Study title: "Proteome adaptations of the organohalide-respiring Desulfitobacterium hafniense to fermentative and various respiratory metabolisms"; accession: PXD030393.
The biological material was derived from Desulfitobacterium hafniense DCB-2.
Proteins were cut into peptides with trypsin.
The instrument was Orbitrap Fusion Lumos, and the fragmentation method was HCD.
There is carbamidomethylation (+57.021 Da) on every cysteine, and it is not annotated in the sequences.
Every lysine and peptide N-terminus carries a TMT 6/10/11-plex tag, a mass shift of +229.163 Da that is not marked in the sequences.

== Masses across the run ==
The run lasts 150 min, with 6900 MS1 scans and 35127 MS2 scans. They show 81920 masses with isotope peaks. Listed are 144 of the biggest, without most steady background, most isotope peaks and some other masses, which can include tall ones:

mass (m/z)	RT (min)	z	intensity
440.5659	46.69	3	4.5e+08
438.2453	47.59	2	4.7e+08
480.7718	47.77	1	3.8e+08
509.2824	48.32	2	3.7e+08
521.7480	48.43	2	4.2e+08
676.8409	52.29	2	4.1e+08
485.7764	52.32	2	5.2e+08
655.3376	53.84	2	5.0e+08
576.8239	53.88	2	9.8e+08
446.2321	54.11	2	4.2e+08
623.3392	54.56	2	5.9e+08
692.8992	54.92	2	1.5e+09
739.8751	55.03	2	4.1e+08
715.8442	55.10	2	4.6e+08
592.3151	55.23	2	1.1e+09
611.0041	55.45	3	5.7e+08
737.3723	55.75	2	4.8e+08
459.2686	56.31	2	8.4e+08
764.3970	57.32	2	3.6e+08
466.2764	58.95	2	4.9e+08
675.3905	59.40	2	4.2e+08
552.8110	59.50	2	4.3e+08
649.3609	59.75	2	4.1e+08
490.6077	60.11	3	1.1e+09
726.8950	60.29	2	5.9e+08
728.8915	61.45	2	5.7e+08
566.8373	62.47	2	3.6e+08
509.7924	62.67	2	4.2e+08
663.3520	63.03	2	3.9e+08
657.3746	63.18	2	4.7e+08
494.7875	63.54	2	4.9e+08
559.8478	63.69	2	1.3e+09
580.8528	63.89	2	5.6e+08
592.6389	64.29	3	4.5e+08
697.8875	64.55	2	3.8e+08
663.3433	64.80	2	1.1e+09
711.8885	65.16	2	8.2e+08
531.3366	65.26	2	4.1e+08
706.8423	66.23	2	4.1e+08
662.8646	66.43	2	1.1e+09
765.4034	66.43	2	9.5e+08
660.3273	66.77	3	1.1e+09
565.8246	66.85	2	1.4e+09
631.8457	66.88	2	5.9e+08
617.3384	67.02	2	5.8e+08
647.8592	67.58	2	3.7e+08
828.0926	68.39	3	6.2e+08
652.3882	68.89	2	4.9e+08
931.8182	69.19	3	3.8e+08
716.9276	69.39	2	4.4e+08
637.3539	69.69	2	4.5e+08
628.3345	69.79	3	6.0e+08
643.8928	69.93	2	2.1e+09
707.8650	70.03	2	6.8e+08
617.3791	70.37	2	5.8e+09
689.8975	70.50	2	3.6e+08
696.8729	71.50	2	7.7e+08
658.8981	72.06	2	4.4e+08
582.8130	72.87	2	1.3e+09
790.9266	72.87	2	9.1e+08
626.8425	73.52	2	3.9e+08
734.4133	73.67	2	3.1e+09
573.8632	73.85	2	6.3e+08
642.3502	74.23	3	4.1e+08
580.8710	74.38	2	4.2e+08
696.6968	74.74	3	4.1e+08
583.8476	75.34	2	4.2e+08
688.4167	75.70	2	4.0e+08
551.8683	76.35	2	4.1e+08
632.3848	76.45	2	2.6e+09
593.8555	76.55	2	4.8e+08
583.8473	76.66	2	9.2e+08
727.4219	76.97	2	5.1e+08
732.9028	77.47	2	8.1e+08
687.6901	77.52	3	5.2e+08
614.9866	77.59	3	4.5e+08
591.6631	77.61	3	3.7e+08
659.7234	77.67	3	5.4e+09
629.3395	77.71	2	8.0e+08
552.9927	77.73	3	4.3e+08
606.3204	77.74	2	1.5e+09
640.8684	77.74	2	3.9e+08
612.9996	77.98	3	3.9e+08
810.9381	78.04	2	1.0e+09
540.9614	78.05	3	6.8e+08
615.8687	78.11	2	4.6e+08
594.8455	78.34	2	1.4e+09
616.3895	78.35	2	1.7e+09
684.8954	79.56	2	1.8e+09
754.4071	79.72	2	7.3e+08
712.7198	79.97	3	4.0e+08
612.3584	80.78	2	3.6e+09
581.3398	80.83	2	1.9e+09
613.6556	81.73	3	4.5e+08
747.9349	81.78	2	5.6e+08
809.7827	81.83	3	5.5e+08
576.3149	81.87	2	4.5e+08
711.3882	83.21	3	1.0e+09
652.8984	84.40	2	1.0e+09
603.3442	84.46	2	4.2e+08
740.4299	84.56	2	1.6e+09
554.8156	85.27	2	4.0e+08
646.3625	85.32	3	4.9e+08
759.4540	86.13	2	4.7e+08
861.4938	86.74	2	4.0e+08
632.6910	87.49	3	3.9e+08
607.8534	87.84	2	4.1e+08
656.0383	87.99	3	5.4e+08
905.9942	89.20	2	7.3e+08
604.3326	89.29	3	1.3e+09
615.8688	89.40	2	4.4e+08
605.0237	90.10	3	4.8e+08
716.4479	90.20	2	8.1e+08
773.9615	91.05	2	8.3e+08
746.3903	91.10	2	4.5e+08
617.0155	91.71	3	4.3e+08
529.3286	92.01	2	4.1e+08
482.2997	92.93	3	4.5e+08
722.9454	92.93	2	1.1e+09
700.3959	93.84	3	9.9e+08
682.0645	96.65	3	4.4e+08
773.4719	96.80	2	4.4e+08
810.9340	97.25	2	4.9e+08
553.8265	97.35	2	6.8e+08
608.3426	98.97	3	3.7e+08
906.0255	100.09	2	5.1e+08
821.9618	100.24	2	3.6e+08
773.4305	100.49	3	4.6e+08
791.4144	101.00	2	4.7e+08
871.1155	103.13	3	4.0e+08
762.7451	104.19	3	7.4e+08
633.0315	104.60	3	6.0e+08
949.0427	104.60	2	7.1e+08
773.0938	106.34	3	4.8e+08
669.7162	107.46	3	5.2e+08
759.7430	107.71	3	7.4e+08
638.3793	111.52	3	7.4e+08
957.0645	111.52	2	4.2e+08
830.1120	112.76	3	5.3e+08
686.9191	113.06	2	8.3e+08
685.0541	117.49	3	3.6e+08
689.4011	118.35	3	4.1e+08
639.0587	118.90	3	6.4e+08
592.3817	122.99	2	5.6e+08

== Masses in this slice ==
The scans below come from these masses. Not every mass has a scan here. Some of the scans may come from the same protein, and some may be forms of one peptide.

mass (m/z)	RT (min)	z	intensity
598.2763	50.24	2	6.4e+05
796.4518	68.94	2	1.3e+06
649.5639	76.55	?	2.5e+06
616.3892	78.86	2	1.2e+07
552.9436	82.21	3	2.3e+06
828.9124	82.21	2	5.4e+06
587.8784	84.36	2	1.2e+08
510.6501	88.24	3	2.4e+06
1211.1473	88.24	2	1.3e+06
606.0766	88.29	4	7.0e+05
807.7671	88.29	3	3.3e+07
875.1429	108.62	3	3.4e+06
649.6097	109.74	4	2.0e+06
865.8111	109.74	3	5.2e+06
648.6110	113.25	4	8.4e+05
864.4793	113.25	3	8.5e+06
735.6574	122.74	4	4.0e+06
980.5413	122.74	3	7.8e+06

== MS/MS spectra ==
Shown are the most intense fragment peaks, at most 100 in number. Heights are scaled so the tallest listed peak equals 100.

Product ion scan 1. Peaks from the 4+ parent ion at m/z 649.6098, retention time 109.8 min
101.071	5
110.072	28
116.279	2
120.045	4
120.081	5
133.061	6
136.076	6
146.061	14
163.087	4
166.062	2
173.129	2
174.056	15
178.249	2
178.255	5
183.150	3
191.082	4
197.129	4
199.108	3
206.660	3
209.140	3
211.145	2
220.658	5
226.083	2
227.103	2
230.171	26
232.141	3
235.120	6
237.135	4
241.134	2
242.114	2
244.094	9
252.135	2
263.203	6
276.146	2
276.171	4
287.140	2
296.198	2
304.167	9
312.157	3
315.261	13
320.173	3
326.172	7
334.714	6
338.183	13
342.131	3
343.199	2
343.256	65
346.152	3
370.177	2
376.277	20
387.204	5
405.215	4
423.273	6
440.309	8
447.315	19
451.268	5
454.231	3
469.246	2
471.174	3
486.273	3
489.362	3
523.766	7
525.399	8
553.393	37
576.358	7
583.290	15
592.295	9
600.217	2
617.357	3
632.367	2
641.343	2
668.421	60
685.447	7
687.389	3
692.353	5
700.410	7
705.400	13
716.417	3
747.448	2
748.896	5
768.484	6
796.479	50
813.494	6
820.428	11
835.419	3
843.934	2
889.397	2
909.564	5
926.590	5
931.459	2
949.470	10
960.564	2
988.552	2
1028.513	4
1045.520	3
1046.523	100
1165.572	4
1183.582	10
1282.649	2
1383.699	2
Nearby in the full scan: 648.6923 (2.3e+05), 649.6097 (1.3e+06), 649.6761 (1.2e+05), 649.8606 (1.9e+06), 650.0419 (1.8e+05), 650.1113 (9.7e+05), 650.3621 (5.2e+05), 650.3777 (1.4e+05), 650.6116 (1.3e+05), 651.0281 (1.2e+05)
Assigned peaks: {"y1": 376.277, "y2": 447.315, "y3": 576.358, "y4": 705.400, "y5": 820.428, "y6": 949.470, "y7": 1046.523, "y7++": 523.766, "y8": 1183.582, "y8++": 592.295, "y9": 1282.649, "y10": 1383.699, "y10++": 692.353, "y11++": 748.896, "y12++": 843.934, "b1": 343.256, "b2": 440.309, "b3": 553.393, "b4": 668.421, "b5": 796.479, "b6": 909.564, "y4-H2O": 687.389, "y6-H2O": 931.459, "y7-H2O": 1028.513, "y8-H2O": 1165.572, "y8-H2O++": 583.290, "y12-NH3++": 835.419, "a1": 315.261, "a3": 525.399, "a5": 768.484, "internal PI-CO": 183.150, "internal PE-CO": 199.108, "internal VH-CO": 209.140, "internal PI": 211.145, "internal PE": 227.103, "internal HP": 235.120, "internal VH": 237.135, "internal DQ": 244.094, "internal LW[Trp->Kynurenin]-CO": 276.171, "internal LW[Trp->Kynurenin]": 304.167, "internal TVH-H2O": 320.173, "internal PID": 326.172, "internal TVH": 338.183, "internal PED": 342.131, "internal W[Trp->Kynurenin]IT-H2O": 387.204, "internal W[Trp->Kynurenin]IT": 405.215, "internal ITVH": 451.268, "internal PIDQ": 454.231, "internal PEDE": 471.174, "internal PEDEE": 600.217, "immonium Q": 101.071, "immonium H": 110.072, "tag ion": 230.171}
Possible peptides:
1) LPIDQLW[Trp->Kynurenin]ITVHPEDEEAK, 0.90
From: Alanine--tRNA ligase (alaS, Q24UT2)

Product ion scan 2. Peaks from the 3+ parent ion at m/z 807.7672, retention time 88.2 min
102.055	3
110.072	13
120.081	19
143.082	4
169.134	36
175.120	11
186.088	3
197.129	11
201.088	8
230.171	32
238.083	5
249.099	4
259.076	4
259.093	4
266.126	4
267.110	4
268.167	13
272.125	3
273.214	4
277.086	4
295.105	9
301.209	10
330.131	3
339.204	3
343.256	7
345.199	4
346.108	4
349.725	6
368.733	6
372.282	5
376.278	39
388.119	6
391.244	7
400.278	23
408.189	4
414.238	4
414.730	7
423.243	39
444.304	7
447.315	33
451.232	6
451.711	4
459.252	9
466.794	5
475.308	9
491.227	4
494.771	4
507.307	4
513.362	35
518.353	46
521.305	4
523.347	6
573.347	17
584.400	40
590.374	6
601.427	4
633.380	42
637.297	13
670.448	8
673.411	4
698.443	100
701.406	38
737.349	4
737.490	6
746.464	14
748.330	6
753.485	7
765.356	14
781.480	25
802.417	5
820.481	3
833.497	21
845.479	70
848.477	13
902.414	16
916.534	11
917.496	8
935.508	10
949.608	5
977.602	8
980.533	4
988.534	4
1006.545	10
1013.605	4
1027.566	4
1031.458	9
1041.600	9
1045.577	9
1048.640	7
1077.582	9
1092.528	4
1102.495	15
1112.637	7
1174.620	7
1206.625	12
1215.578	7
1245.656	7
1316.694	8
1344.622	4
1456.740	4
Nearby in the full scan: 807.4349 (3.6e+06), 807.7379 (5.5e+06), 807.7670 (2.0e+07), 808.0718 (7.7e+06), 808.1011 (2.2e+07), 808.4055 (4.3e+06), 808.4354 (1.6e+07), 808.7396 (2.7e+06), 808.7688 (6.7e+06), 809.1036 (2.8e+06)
Assigned peaks: {"y1": 376.278, "y2": 447.315, "y3": 518.353, "y4": 633.380, "y5": 746.464, "y6": 833.497, "y7": 980.533, "b1": 301.209, "b2": 400.278, "b3": 513.362, "b4": 584.400, "b5": 698.443, "b6": 845.479, "b8": 1041.600, "b9": 1112.637, "y7-CH4SO": 916.534, "y8-CH4SO": 1045.577, "y9-CH4SO": 1174.620, "y10-CH4SO": 1245.656, "y11-CH4SO": 1316.694, "b6-CH4SO": 781.480, "b8-CH4SO": 977.602, "b9-CH4SO": 1048.640, "a1": 273.214, "a2": 372.282, "a5": 670.448, "a8": 1013.605, "internal AA": 143.082, "internal PV-CO": 169.134, "internal AN": 186.088, "internal PV": 197.129, "internal AE": 201.088, "internal EM[Oxidation]-H2O": 259.076, "internal EE": 259.093, "internal PVA": 268.167, "internal AAE": 272.125, "internal EM[Oxidation]": 277.086, "internal AEE": 330.131, "internal PVAA": 339.204, "immonium E": 102.055, "tag ion": 230.171}
Possible peptides:
1) AVLANM[Oxidation]PVAAEEM[Oxidation]SLDAAK, 0.99
From: Alanine--tRNA ligase (alaS, Q24UT2)

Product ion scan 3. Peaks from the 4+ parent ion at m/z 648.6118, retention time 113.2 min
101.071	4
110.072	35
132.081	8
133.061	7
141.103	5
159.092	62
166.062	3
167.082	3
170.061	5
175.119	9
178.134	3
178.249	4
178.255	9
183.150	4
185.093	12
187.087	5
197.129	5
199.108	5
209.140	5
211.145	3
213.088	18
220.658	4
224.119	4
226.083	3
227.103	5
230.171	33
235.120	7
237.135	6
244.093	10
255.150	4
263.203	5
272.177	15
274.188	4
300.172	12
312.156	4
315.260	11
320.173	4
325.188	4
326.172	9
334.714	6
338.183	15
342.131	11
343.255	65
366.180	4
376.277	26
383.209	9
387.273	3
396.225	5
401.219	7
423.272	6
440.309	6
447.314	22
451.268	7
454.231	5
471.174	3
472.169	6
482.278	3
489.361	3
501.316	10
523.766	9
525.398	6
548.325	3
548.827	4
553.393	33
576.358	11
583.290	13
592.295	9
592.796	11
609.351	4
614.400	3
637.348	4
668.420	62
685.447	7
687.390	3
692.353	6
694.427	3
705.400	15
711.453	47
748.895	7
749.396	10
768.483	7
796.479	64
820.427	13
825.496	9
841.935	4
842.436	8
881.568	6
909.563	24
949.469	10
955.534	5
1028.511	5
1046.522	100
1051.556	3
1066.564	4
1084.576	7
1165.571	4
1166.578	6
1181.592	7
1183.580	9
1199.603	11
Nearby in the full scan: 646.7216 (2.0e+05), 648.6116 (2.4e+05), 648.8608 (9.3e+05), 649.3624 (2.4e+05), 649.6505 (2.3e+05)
Against scan 1, this peptide measures about 3.99 Da lighter. Shared peaks include that scan's y5, y6, y7, y7++, y8, y8++, y10++ and y11++. Shifted by that mass, divided by the ion's charge: scan 1's y12++ to 841.935.
Assigned peaks: {"y1": 376.277, "y2": 447.314, "y3": 576.358, "y4": 705.400, "y5": 820.427, "y6": 949.469, "y7": 1046.522, "y7++": 523.766, "y8": 1183.580, "y8++": 592.295, "y10++": 692.353, "y11++": 748.895, "y12++": 841.935, "b1": 343.255, "b2": 440.309, "b3": 553.393, "b4": 668.420, "b5": 796.479, "b6": 909.563, "y4-H2O": 687.390, "y7-H2O": 1028.511, "y8-H2O": 1165.571, "y8-H2O++": 583.290, "a1": 315.260, "a3": 525.398, "a5": 768.483, "a6": 881.568, "internal PI-CO": 183.150, "internal PE-CO": 199.108, "internal VH-CO": 209.140, "internal PI": 211.145, "internal PE": 227.103, "internal HP": 235.120, "internal VH": 237.135, "internal DQ": 244.093, "internal LW-CO": 272.177, "internal LW": 300.172, "internal TVH-H2O": 320.173, "internal PID": 326.172, "internal TVH": 338.183, "internal PED": 342.131, "internal WIT-H2O": 383.209, "internal WIT": 401.219, "internal ITVH": 451.268, "internal PIDQ": 454.231, "internal PEDE": 471.174, "immonium Q": 101.071, "immonium H": 110.072, "immonium W": 159.092, "tag ion": 230.171, "y8++ isotope": 592.796, "y11++ isotope": 749.396, "y12++ isotope": 842.436}
Possible peptides:
1) LPIDQLWITVHPEDEEAK, 0.99
From: Alanine--tRNA ligase (alaS, Q24UT2)

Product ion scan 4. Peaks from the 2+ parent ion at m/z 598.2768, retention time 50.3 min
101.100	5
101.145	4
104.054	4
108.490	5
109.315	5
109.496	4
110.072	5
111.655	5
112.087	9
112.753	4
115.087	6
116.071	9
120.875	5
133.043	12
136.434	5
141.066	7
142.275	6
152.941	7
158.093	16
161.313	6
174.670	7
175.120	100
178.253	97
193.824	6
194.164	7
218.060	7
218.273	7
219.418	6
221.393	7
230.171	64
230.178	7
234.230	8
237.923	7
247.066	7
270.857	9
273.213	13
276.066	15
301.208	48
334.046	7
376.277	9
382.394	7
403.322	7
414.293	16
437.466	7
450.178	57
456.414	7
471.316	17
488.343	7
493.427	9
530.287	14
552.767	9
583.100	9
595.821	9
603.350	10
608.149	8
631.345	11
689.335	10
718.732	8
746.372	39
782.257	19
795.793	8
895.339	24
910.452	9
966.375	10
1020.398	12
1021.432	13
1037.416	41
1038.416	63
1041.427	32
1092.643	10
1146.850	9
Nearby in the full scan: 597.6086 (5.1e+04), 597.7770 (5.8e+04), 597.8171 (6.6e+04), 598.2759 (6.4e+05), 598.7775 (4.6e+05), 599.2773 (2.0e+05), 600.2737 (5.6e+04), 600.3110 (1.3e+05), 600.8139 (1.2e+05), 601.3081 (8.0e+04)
Assigned peaks: {"y1": 175.120, "y3": 450.178, "y6": 782.257, "y7": 895.339, "b1": 301.208, "b2": 414.293, "b3": 471.316, "b4": 631.345, "b5": 746.372, "b7": 1021.432, "y1-NH3": 158.093, "a1": 273.213, "a4": 603.350, "immonium R-NH3": 112.087, "immonium C(cam)": 133.043, "tag ion": 230.171}
Possible peptides:
1) ALGCDCDR, 0.99
From: Alanine--tRNA ligase (alaS, Q24UT2)

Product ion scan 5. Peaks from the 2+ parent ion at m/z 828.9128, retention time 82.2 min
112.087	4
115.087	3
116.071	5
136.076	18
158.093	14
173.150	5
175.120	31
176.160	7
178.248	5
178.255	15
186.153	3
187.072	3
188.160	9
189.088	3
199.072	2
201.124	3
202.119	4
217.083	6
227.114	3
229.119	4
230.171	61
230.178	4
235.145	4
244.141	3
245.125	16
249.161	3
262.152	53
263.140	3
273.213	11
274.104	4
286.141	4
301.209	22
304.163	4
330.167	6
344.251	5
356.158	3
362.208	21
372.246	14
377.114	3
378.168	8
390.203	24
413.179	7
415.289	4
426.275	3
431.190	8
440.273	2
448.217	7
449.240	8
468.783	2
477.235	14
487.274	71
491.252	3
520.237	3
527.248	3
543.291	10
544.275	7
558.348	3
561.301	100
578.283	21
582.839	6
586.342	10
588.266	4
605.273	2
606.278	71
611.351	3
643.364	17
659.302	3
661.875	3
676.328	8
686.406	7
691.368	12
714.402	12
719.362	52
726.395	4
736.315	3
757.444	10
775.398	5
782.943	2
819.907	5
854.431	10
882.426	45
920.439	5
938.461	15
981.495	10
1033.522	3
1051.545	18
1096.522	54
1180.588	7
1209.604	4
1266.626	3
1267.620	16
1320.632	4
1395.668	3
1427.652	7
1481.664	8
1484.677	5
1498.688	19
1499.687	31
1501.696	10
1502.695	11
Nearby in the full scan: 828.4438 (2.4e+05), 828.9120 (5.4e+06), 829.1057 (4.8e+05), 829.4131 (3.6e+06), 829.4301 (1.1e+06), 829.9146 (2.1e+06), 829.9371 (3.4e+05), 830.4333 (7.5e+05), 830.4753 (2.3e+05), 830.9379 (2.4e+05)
Assigned peaks: {"y1": 175.120, "y2": 262.152, "y4": 448.217, "y5": 561.301, "y6": 676.328, "y7": 775.398, "y8": 938.461, "y9": 1051.545, "y10": 1180.588, "y11": 1267.620, "b1": 390.203, "b2": 477.235, "b3": 606.278, "b4": 719.362, "b5": 882.426, "b6": 981.495, "b7": 1096.522, "b8": 1209.604, "b9": 1266.626, "b10": 1395.668, "y1-NH3": 158.093, "y2-H2O": 244.141, "y2-NH3": 245.125, "y4-NH3": 431.190, "y5-H2O": 543.291, "y5-NH3": 544.275, "y6-NH3": 659.302, "b3-H2O": 588.266, "a1": 362.208, "a2": 449.240, "a3": 578.283, "a4": 691.368, "a5": 854.431, "precursor-H2O++": 819.907, "internal GE": 187.072, "internal SE-CO": 189.088, "internal SE-H2O": 199.072, "internal DL-CO": 201.124, "internal SE": 217.083, "internal DL": 229.119, "internal YV-CO": 235.145, "internal YV": 263.140, "internal GES": 274.104, "internal DLG": 286.141, "internal SEI": 330.167, "internal YVD": 378.168, "internal IYVD": 491.252, "immonium R-NH3": 112.087, "immonium Y": 136.076, "tag ion": 230.171}
Possible peptides:
1) CSEIYVDLGESR, 0.99
From: Alanine--tRNA ligase (alaS, Q24UT2)

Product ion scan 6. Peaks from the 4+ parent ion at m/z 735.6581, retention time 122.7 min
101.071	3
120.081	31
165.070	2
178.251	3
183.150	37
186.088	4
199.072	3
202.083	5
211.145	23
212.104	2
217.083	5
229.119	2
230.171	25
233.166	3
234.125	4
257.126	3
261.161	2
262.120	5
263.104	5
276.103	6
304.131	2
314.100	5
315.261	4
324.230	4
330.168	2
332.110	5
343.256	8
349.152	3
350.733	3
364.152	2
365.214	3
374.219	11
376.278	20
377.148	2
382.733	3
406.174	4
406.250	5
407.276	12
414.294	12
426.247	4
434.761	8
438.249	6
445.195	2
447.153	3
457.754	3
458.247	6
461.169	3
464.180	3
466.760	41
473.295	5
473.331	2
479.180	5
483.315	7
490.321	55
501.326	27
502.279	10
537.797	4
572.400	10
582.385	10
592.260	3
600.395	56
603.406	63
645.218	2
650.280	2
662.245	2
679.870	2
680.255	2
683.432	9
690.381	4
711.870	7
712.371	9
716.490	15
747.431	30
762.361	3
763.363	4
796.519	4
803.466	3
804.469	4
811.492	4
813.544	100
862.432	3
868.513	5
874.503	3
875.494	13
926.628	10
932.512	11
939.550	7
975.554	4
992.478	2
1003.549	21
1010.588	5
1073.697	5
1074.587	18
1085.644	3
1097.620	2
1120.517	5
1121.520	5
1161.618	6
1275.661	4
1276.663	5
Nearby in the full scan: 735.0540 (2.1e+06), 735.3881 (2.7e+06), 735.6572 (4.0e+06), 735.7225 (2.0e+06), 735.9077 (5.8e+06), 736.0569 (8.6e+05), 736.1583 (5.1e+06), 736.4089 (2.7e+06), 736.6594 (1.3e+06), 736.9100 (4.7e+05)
Assigned peaks: {"y1": 376.278, "y2": 490.321, "y3": 603.406, "y4": 716.490, "y5": 813.544, "y5++": 407.276, "y6": 926.628, "y7": 1073.697, "b1": 343.256, "b2": 414.294, "b3": 501.326, "b4": 600.395, "b5": 747.431, "b6": 875.494, "b7": 932.512, "b8": 1003.549, "b9": 1074.587, "b10": 1161.618, "b11": 1275.661, "y2-NH3": 473.295, "y5-NH3": 796.519, "b3-H2O": 483.315, "b4-H2O": 582.385, "b5-CH4SO": 683.432, "b6-CH4SO": 811.492, "b7-CH4SO": 868.513, "b8-CH4SO": 939.550, "b9-CH4SO": 1010.588, "b10-CH4SO": 1097.620, "a1": 315.261, "a3": 473.331, "a4": 572.400, "a8": 975.554, "internal LP-CO": 183.150, "internal QG": 186.088, "internal DT-H2O": 199.072, "internal SN": 202.083, "internal LP": 211.145, "internal DT": 217.083, "internal DL": 229.119, "internal LF-CO": 233.166, "internal NF-CO": 234.125, "internal QGA": 257.126, "internal LF": 261.161, "internal NF": 262.120, "internal FD": 263.104, "internal M[Oxidation]Q": 276.103, "internal DTD-H2O": 314.100, "internal LPI": 324.230, "internal TDL": 330.168, "internal DTD": 332.110, "internal SNF": 349.152, "internal FDT": 364.152, "internal NFD": 377.148, "internal DTDL": 445.195, "internal SNFD": 464.180, "internal FDTD": 479.180, "immonium Q": 101.071, "immonium F": 120.081, "tag ion": 230.171, "b11 isotope": 1276.663}
Possible peptides:
1) IASVM[Oxidation]QGAASNFDTDLFLPIINK, 0.99
From: Alanine--tRNA ligase (alaS, Q24UT2)

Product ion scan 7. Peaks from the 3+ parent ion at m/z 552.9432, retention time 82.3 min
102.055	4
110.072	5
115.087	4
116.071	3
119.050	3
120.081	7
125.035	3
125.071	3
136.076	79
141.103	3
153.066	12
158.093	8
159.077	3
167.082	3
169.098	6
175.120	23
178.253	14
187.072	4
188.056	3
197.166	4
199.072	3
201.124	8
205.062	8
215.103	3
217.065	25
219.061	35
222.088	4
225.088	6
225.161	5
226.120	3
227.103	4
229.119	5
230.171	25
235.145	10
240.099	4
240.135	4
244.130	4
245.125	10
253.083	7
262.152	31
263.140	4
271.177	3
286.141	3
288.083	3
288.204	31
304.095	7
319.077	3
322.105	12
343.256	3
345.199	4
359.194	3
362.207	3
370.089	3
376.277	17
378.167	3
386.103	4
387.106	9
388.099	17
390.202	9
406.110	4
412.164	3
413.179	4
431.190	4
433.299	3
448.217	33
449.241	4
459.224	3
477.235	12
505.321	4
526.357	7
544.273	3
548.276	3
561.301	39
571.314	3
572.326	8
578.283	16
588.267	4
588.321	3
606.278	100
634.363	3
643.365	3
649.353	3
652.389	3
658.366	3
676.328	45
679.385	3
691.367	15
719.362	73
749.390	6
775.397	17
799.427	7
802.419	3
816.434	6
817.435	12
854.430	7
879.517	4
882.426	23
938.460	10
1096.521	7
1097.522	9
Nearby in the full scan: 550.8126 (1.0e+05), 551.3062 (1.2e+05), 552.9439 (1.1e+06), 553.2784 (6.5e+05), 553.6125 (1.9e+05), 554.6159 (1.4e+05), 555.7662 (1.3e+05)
The same neutral mass as scan 5, at another charge and at about the same time. Shared peaks include that scan's b7, y1, y2, y4, y5, y6, y7 and y8.
Assigned peaks: {"y1": 175.120, "y2": 262.152, "y4": 448.217, "y5": 561.301, "y6": 676.328, "y7": 775.397, "y8": 938.460, "b1": 390.202, "b2": 477.235, "b3": 606.278, "b4": 719.362, "b5": 882.426, "b7": 1096.521, "y1-NH3": 158.093, "y2-NH3": 245.125, "y4-NH3": 431.190, "y5-NH3": 544.273, "b2-H2O": 459.224, "b3-H2O": 588.267, "a1": 362.207, "a2": 449.241, "a3": 578.283, "a4": 691.367, "a5": 854.430, "internal GE-CO": 159.077, "internal GE": 187.072, "internal DL-CO": 201.124, "internal VD": 215.103, "internal DL": 229.119, "internal YV-CO": 235.145, "internal YV": 263.140, "internal DLG": 286.141, "internal YVD": 378.167, "immonium E": 102.055, "immonium Y": 136.076, "tag ion": 230.171, "b7 isotope": 1097.522}
Possible peptides:
1) CSEIYVDLGESR, 0.99
From: Alanine--tRNA ligase (alaS, Q24UT2)

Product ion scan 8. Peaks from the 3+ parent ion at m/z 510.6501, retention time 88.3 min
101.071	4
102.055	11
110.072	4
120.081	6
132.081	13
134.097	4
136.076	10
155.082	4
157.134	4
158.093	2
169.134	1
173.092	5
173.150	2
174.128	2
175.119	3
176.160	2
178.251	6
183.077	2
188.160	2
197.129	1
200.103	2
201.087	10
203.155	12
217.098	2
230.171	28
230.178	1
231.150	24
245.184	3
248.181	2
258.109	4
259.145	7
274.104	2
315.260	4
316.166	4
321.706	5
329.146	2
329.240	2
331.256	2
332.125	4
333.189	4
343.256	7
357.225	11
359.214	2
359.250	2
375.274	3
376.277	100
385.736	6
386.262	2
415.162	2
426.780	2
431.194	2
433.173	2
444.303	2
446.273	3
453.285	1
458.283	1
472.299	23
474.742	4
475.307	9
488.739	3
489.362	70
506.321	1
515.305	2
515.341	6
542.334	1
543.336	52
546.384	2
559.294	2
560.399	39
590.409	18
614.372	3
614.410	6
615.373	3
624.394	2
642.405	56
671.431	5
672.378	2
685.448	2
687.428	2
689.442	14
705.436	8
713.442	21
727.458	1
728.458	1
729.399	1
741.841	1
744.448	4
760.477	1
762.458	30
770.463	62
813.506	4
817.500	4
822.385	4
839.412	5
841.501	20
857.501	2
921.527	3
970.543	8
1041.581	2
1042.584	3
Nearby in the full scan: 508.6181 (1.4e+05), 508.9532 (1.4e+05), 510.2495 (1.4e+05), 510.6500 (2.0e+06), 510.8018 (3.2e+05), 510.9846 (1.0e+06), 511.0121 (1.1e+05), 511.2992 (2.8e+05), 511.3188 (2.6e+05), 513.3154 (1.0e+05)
Assigned peaks: {"y1": 376.277, "y2": 489.362, "y2++": 245.184, "y3": 560.399, "y4": 689.442, "y5": 760.477, "y6": 817.500, "b1": 343.256, "b2": 472.299, "b3": 543.336, "b4": 642.405, "b5": 713.442, "b6": 770.463, "b7": 841.501, "b8": 970.543, "b9": 1041.581, "y1-NH3": 359.250, "y4-H2O": 671.431, "b4-H2O": 624.394, "a1": 315.260, "a2": 444.303, "a3": 515.341, "a4": 614.410, "a5": 685.448, "a7": 813.506, "internal EA-CO": 173.092, "internal EA-H2O": 183.077, "internal AGA": 200.103, "internal EA": 201.087, "internal GAE": 258.109, "internal AGAE": 329.146, "immonium E": 102.055, "tag ion": 230.171}
Possible peptides:
1) IEAVAGAEALK, 0.99
From: Alanine--tRNA ligase (alaS, Q24UT2)

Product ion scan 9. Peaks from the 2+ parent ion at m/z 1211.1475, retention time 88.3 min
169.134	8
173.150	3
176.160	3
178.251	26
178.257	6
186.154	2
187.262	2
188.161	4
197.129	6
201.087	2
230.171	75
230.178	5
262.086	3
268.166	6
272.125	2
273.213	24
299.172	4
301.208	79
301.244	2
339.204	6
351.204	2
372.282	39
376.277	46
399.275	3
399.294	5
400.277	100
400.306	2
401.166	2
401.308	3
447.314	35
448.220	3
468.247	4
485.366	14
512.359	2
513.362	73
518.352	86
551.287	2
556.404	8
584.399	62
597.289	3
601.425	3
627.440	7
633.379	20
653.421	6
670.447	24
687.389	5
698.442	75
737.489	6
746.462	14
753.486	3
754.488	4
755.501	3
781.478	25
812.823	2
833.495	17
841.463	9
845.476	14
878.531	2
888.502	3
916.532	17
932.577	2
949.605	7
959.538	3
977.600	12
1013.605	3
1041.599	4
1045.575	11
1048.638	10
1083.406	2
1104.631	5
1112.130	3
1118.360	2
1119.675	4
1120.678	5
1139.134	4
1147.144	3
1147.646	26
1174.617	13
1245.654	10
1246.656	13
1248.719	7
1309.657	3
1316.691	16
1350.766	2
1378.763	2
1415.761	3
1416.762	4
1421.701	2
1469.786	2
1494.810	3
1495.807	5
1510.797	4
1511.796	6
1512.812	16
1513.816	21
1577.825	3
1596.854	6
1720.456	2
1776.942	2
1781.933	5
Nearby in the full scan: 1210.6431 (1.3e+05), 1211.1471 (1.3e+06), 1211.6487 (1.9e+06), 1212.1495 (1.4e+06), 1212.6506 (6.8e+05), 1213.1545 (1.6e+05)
Same neutral mass as scan 2, in a different charge state and at about the same time. The peaks in common include scan 2's b6, b8, y1, y2, y3, y4, y5 and y6.
Assigned peaks: {"y1": 376.277, "y2": 447.314, "y3": 518.352, "y4": 633.379, "y5": 746.462, "y6": 833.495, "y10": 1309.657, "b1": 301.208, "b2": 400.277, "b3": 513.362, "b4": 584.399, "b5": 698.442, "b6": 845.476, "b8": 1041.599, "y7-CH4SO": 916.532, "y8-CH4SO": 1045.575, "y9-CH4SO": 1174.617, "y10-CH4SO": 1245.654, "y11-CH4SO": 1316.691, "y12-CH4SO": 1415.761, "y13-CH4SO": 1512.812, "b6-CH4SO": 781.478, "b7-CH4SO": 878.531, "b8-CH4SO": 977.600, "b9-CH4SO": 1048.638, "b10-CH4SO": 1119.675, "b11-CH4SO": 1248.719, "a1": 273.213, "a2": 372.282, "a3": 485.366, "a4": 556.404, "a5": 670.447, "a8": 1013.605, "internal PV-CO": 169.134, "internal PV": 197.129, "internal AE": 201.087, "internal NM[Oxidation]": 262.086, "internal PVA": 268.166, "internal AAE": 272.125, "internal LAN": 299.172, "internal PVAA": 339.204, "internal AAEE": 401.166, "internal PVAAE": 468.247, "internal PVAAEE": 597.289, "tag ion": 230.171, "b10-CH4SO isotope": 1120.678, "y10-CH4SO isotope": 1246.656, "y12-CH4SO isotope": 1416.762, "y13-CH4SO isotope": 1513.816}
Possible peptides:
1) AVLANM[Oxidation]PVAAEEM[Oxidation]SLDAAK, 0.99
From: Alanine--tRNA ligase (alaS, Q24UT2)

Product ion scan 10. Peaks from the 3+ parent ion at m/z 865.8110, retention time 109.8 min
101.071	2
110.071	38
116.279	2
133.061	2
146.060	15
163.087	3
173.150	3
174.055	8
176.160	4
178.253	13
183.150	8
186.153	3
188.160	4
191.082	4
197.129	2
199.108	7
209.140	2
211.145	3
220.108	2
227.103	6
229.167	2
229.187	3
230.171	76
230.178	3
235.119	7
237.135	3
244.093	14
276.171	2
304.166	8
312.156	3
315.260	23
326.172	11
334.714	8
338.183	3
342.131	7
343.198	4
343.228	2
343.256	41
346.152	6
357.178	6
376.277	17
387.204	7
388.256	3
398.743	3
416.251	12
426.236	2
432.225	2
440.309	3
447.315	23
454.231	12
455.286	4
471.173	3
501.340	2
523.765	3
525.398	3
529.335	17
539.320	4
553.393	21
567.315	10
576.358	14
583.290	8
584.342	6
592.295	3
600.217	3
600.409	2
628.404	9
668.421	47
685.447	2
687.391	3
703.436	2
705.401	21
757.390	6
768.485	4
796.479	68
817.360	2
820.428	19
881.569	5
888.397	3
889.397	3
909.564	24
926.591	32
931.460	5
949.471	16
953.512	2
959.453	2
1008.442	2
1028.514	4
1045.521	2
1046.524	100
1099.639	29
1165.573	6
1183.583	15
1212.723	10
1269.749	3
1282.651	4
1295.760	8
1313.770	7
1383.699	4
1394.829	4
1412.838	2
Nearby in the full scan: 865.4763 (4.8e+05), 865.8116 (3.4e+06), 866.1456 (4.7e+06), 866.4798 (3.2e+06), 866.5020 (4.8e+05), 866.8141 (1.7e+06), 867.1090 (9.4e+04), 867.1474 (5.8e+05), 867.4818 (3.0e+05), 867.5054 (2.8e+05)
The same neutral mass as scan 1, in a different charge state and at about the same time. Shared peaks include scan 1's y5, y6, y7, y7++, y8, y8++, y9 and y10.
Assigned peaks: {"y1": 376.277, "y2": 447.315, "y3": 576.358, "y4": 705.401, "y5": 820.428, "y6": 949.471, "y7": 1046.524, "y7++": 523.765, "y8": 1183.583, "y8++": 592.295, "y9": 1282.651, "y10": 1383.699, "b1": 343.256, "b2": 440.309, "b3": 553.393, "b4": 668.421, "b5": 796.479, "b6": 909.564, "b7": 1099.639, "b8": 1212.723, "b9": 1313.770, "b10": 1412.838, "y4-H2O": 687.391, "y6-H2O": 931.460, "y7-H2O": 1028.514, "y8-H2O": 1165.573, "y8-H2O++": 583.290, "b9-H2O": 1295.760, "b10-H2O": 1394.829, "a1": 315.260, "a3": 525.398, "a5": 768.485, "a6": 881.569, "internal PI-CO": 183.150, "internal PE-CO": 199.108, "internal VH-CO": 209.140, "internal PI": 211.145, "internal PE": 227.103, "internal HP": 235.119, "internal VH": 237.135, "internal DQ": 244.093, "internal LW[Trp->Kynurenin]-CO": 276.171, "internal LW[Trp->Kynurenin]": 304.166, "internal PID": 326.172, "internal TVH": 338.183, "internal PED": 342.131, "internal IDQ": 357.178, "internal QLW[Trp->Kynurenin]": 432.225, "internal PIDQ": 454.231, "internal PEDE": 471.173, "internal PIDQL": 567.315, "internal PEDEE": 600.217, "internal PIDQLW[Trp->Kynurenin]": 757.390, "immonium Q": 101.071, "immonium H": 110.071, "tag ion": 230.171}
Possible peptides:
1) LPIDQLW[Trp->Kynurenin]ITVHPEDEEAK, 0.90
From: Alanine--tRNA ligase (alaS, Q24UT2)

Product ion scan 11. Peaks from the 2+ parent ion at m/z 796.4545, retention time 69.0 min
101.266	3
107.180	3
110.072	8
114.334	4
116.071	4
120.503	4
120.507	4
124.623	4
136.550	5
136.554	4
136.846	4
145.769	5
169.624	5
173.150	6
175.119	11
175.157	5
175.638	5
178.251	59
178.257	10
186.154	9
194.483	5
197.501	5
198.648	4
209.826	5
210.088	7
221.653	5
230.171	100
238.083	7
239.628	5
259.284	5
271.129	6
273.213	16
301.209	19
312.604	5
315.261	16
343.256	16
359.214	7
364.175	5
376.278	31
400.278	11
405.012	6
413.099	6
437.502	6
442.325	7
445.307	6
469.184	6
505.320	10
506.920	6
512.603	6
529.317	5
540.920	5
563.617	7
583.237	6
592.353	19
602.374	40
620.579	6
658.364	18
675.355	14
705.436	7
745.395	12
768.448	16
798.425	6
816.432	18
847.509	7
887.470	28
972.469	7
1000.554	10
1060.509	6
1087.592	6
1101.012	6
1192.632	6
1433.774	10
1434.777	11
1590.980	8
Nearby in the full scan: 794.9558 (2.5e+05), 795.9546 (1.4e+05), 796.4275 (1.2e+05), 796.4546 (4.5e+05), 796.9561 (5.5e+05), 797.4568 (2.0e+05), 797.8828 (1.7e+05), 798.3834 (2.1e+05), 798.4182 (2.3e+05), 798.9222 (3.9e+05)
Assigned peaks: {"y1": 376.278, "y2": 505.320, "y3": 592.353, "y4": 705.436, "y6": 847.509, "y9": 1192.632, "b1": 301.209, "b2": 400.278, "b3": 529.317, "b4": 658.364, "b5": 745.395, "b6": 816.432, "b7": 887.470, "b8": 1000.554, "b9": 1087.592, "b6-H2O": 798.425, "a1": 273.213, "tag ion": 230.171}
Possible peptides:
1) AVQ[Deamidated]ESAAISEK, 0.99
From: Alanine--tRNA ligase (alaS, Q24UT2)

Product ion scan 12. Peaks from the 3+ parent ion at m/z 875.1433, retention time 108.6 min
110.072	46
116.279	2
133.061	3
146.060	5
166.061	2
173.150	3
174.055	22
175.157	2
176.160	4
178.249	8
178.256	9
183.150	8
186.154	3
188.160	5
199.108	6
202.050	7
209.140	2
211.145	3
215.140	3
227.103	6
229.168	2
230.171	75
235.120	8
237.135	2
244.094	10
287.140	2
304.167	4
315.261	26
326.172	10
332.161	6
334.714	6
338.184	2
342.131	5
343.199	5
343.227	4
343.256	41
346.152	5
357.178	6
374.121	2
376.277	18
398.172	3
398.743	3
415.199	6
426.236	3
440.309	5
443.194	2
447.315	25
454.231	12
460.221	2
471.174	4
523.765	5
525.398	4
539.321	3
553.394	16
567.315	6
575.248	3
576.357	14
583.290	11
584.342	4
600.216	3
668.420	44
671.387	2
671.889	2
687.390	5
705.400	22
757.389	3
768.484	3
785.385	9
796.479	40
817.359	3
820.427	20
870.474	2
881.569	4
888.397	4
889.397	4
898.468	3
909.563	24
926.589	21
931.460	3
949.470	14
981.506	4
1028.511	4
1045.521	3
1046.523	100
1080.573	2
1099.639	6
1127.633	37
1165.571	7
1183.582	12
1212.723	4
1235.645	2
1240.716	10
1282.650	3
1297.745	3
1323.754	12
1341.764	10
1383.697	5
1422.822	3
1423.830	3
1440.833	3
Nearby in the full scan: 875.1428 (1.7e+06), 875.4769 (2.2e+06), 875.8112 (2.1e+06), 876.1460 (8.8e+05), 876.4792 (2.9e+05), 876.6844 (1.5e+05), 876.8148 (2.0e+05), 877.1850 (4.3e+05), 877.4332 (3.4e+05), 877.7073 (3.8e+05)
Relative to scan 3, the neutral mass is about 31.99 Da heavier. The peaks in common include scan 3's y2, y3, y4, y5, y6, y7, y7++ and y8.
Assigned peaks: {"y1": 376.277, "y2": 447.315, "y3": 576.357, "y4": 705.400, "y5": 820.427, "y6": 949.470, "y7": 1046.523, "y7++": 523.765, "y8": 1183.582, "y9": 1282.650, "y10": 1383.697, "b1": 343.256, "b2": 440.309, "b3": 553.394, "b4": 668.420, "b5": 796.479, "b6": 909.563, "b7": 1127.633, "b8": 1240.716, "b9": 1341.764, "b10": 1440.833, "y4-H2O": 687.390, "y6-H2O": 931.460, "y7-H2O": 1028.511, "y8-H2O": 1165.571, "y8-H2O++": 583.290, "b9-H2O": 1323.754, "b10-H2O": 1422.822, "a1": 315.261, "a3": 525.398, "a5": 768.484, "a6": 881.569, "a7": 1099.639, "a8": 1212.723, "internal PI-CO": 183.150, "internal PE-CO": 199.108, "internal VH-CO": 209.140, "internal PI": 211.145, "internal IT": 215.140, "internal PE": 227.103, "internal HP": 235.120, "internal VH": 237.135, "internal DQ": 244.094, "internal LW[Dioxidation]-CO": 304.167, "internal PID": 326.172, "internal LW[Dioxidation]": 332.161, "internal TVH": 338.184, "internal PED": 342.131, "internal IDQ": 357.178, "internal EDE": 374.121, "internal PIDQ": 454.231, "internal QLW[Dioxidation]": 460.221, "internal PEDE": 471.174, "internal PIDQL": 567.315, "internal DQLW[Dioxidation]": 575.248, "internal PEDEE": 600.216, "internal PIDQLW[Dioxidation]": 785.385, "immonium H": 110.072, "tag ion": 230.171, "b10-H2O isotope": 1423.830}
Possible peptides:
1) LPIDQLW[Dioxidation]ITVHPEDEEAK, 0.90
From: Alanine--tRNA ligase (alaS, Q24UT2)

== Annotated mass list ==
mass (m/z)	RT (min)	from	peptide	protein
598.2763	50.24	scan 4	ALGCDCDR	alaS
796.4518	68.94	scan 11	AVQ[Deamidated]ESAAISEK	alaS
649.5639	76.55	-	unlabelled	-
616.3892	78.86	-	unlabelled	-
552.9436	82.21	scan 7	CSEIYVDLGESR	alaS
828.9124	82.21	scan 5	CSEIYVDLGESR	alaS
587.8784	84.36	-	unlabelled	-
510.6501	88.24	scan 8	IEAVAGAEALK	alaS
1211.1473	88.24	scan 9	AVLANM[Oxidation]PVAAEEM[Oxidation]SLDAAK	alaS
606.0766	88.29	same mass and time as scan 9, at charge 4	AVLANM[Oxidation]PVAAEEM[Oxidation]SLDAAK	alaS
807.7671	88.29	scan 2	AVLANM[Oxidation]PVAAEEM[Oxidation]SLDAAK	alaS
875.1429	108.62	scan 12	LPIDQLW[Dioxidation]ITVHPEDEEAK	alaS
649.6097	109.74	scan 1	LPIDQLW[Trp->Kynurenin]ITVHPEDEEAK	alaS
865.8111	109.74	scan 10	LPIDQLW[Trp->Kynurenin]ITVHPEDEEAK	alaS
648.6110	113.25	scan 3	LPIDQLWITVHPEDEEAK	alaS
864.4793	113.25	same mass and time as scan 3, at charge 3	LPIDQLWITVHPEDEEAK	alaS
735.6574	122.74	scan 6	IASVM[Oxidation]QGAASNFDTDLFLPIINK	alaS
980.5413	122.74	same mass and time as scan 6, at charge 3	IASVM[Oxidation]QGAASNFDTDLFLPIINK	alaS

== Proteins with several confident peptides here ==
- Scans 1, 2, 3, 4, 5, 6, 7, 8, 9, 10, 11 and 12: 7 peptides of Alanine--tRNA ligase (alaS, Q24UT2). These scans cover residues 116-133, 166-177, 185-192, 229-251, 437-447, 618-636 and 694-704 of its 875 residues.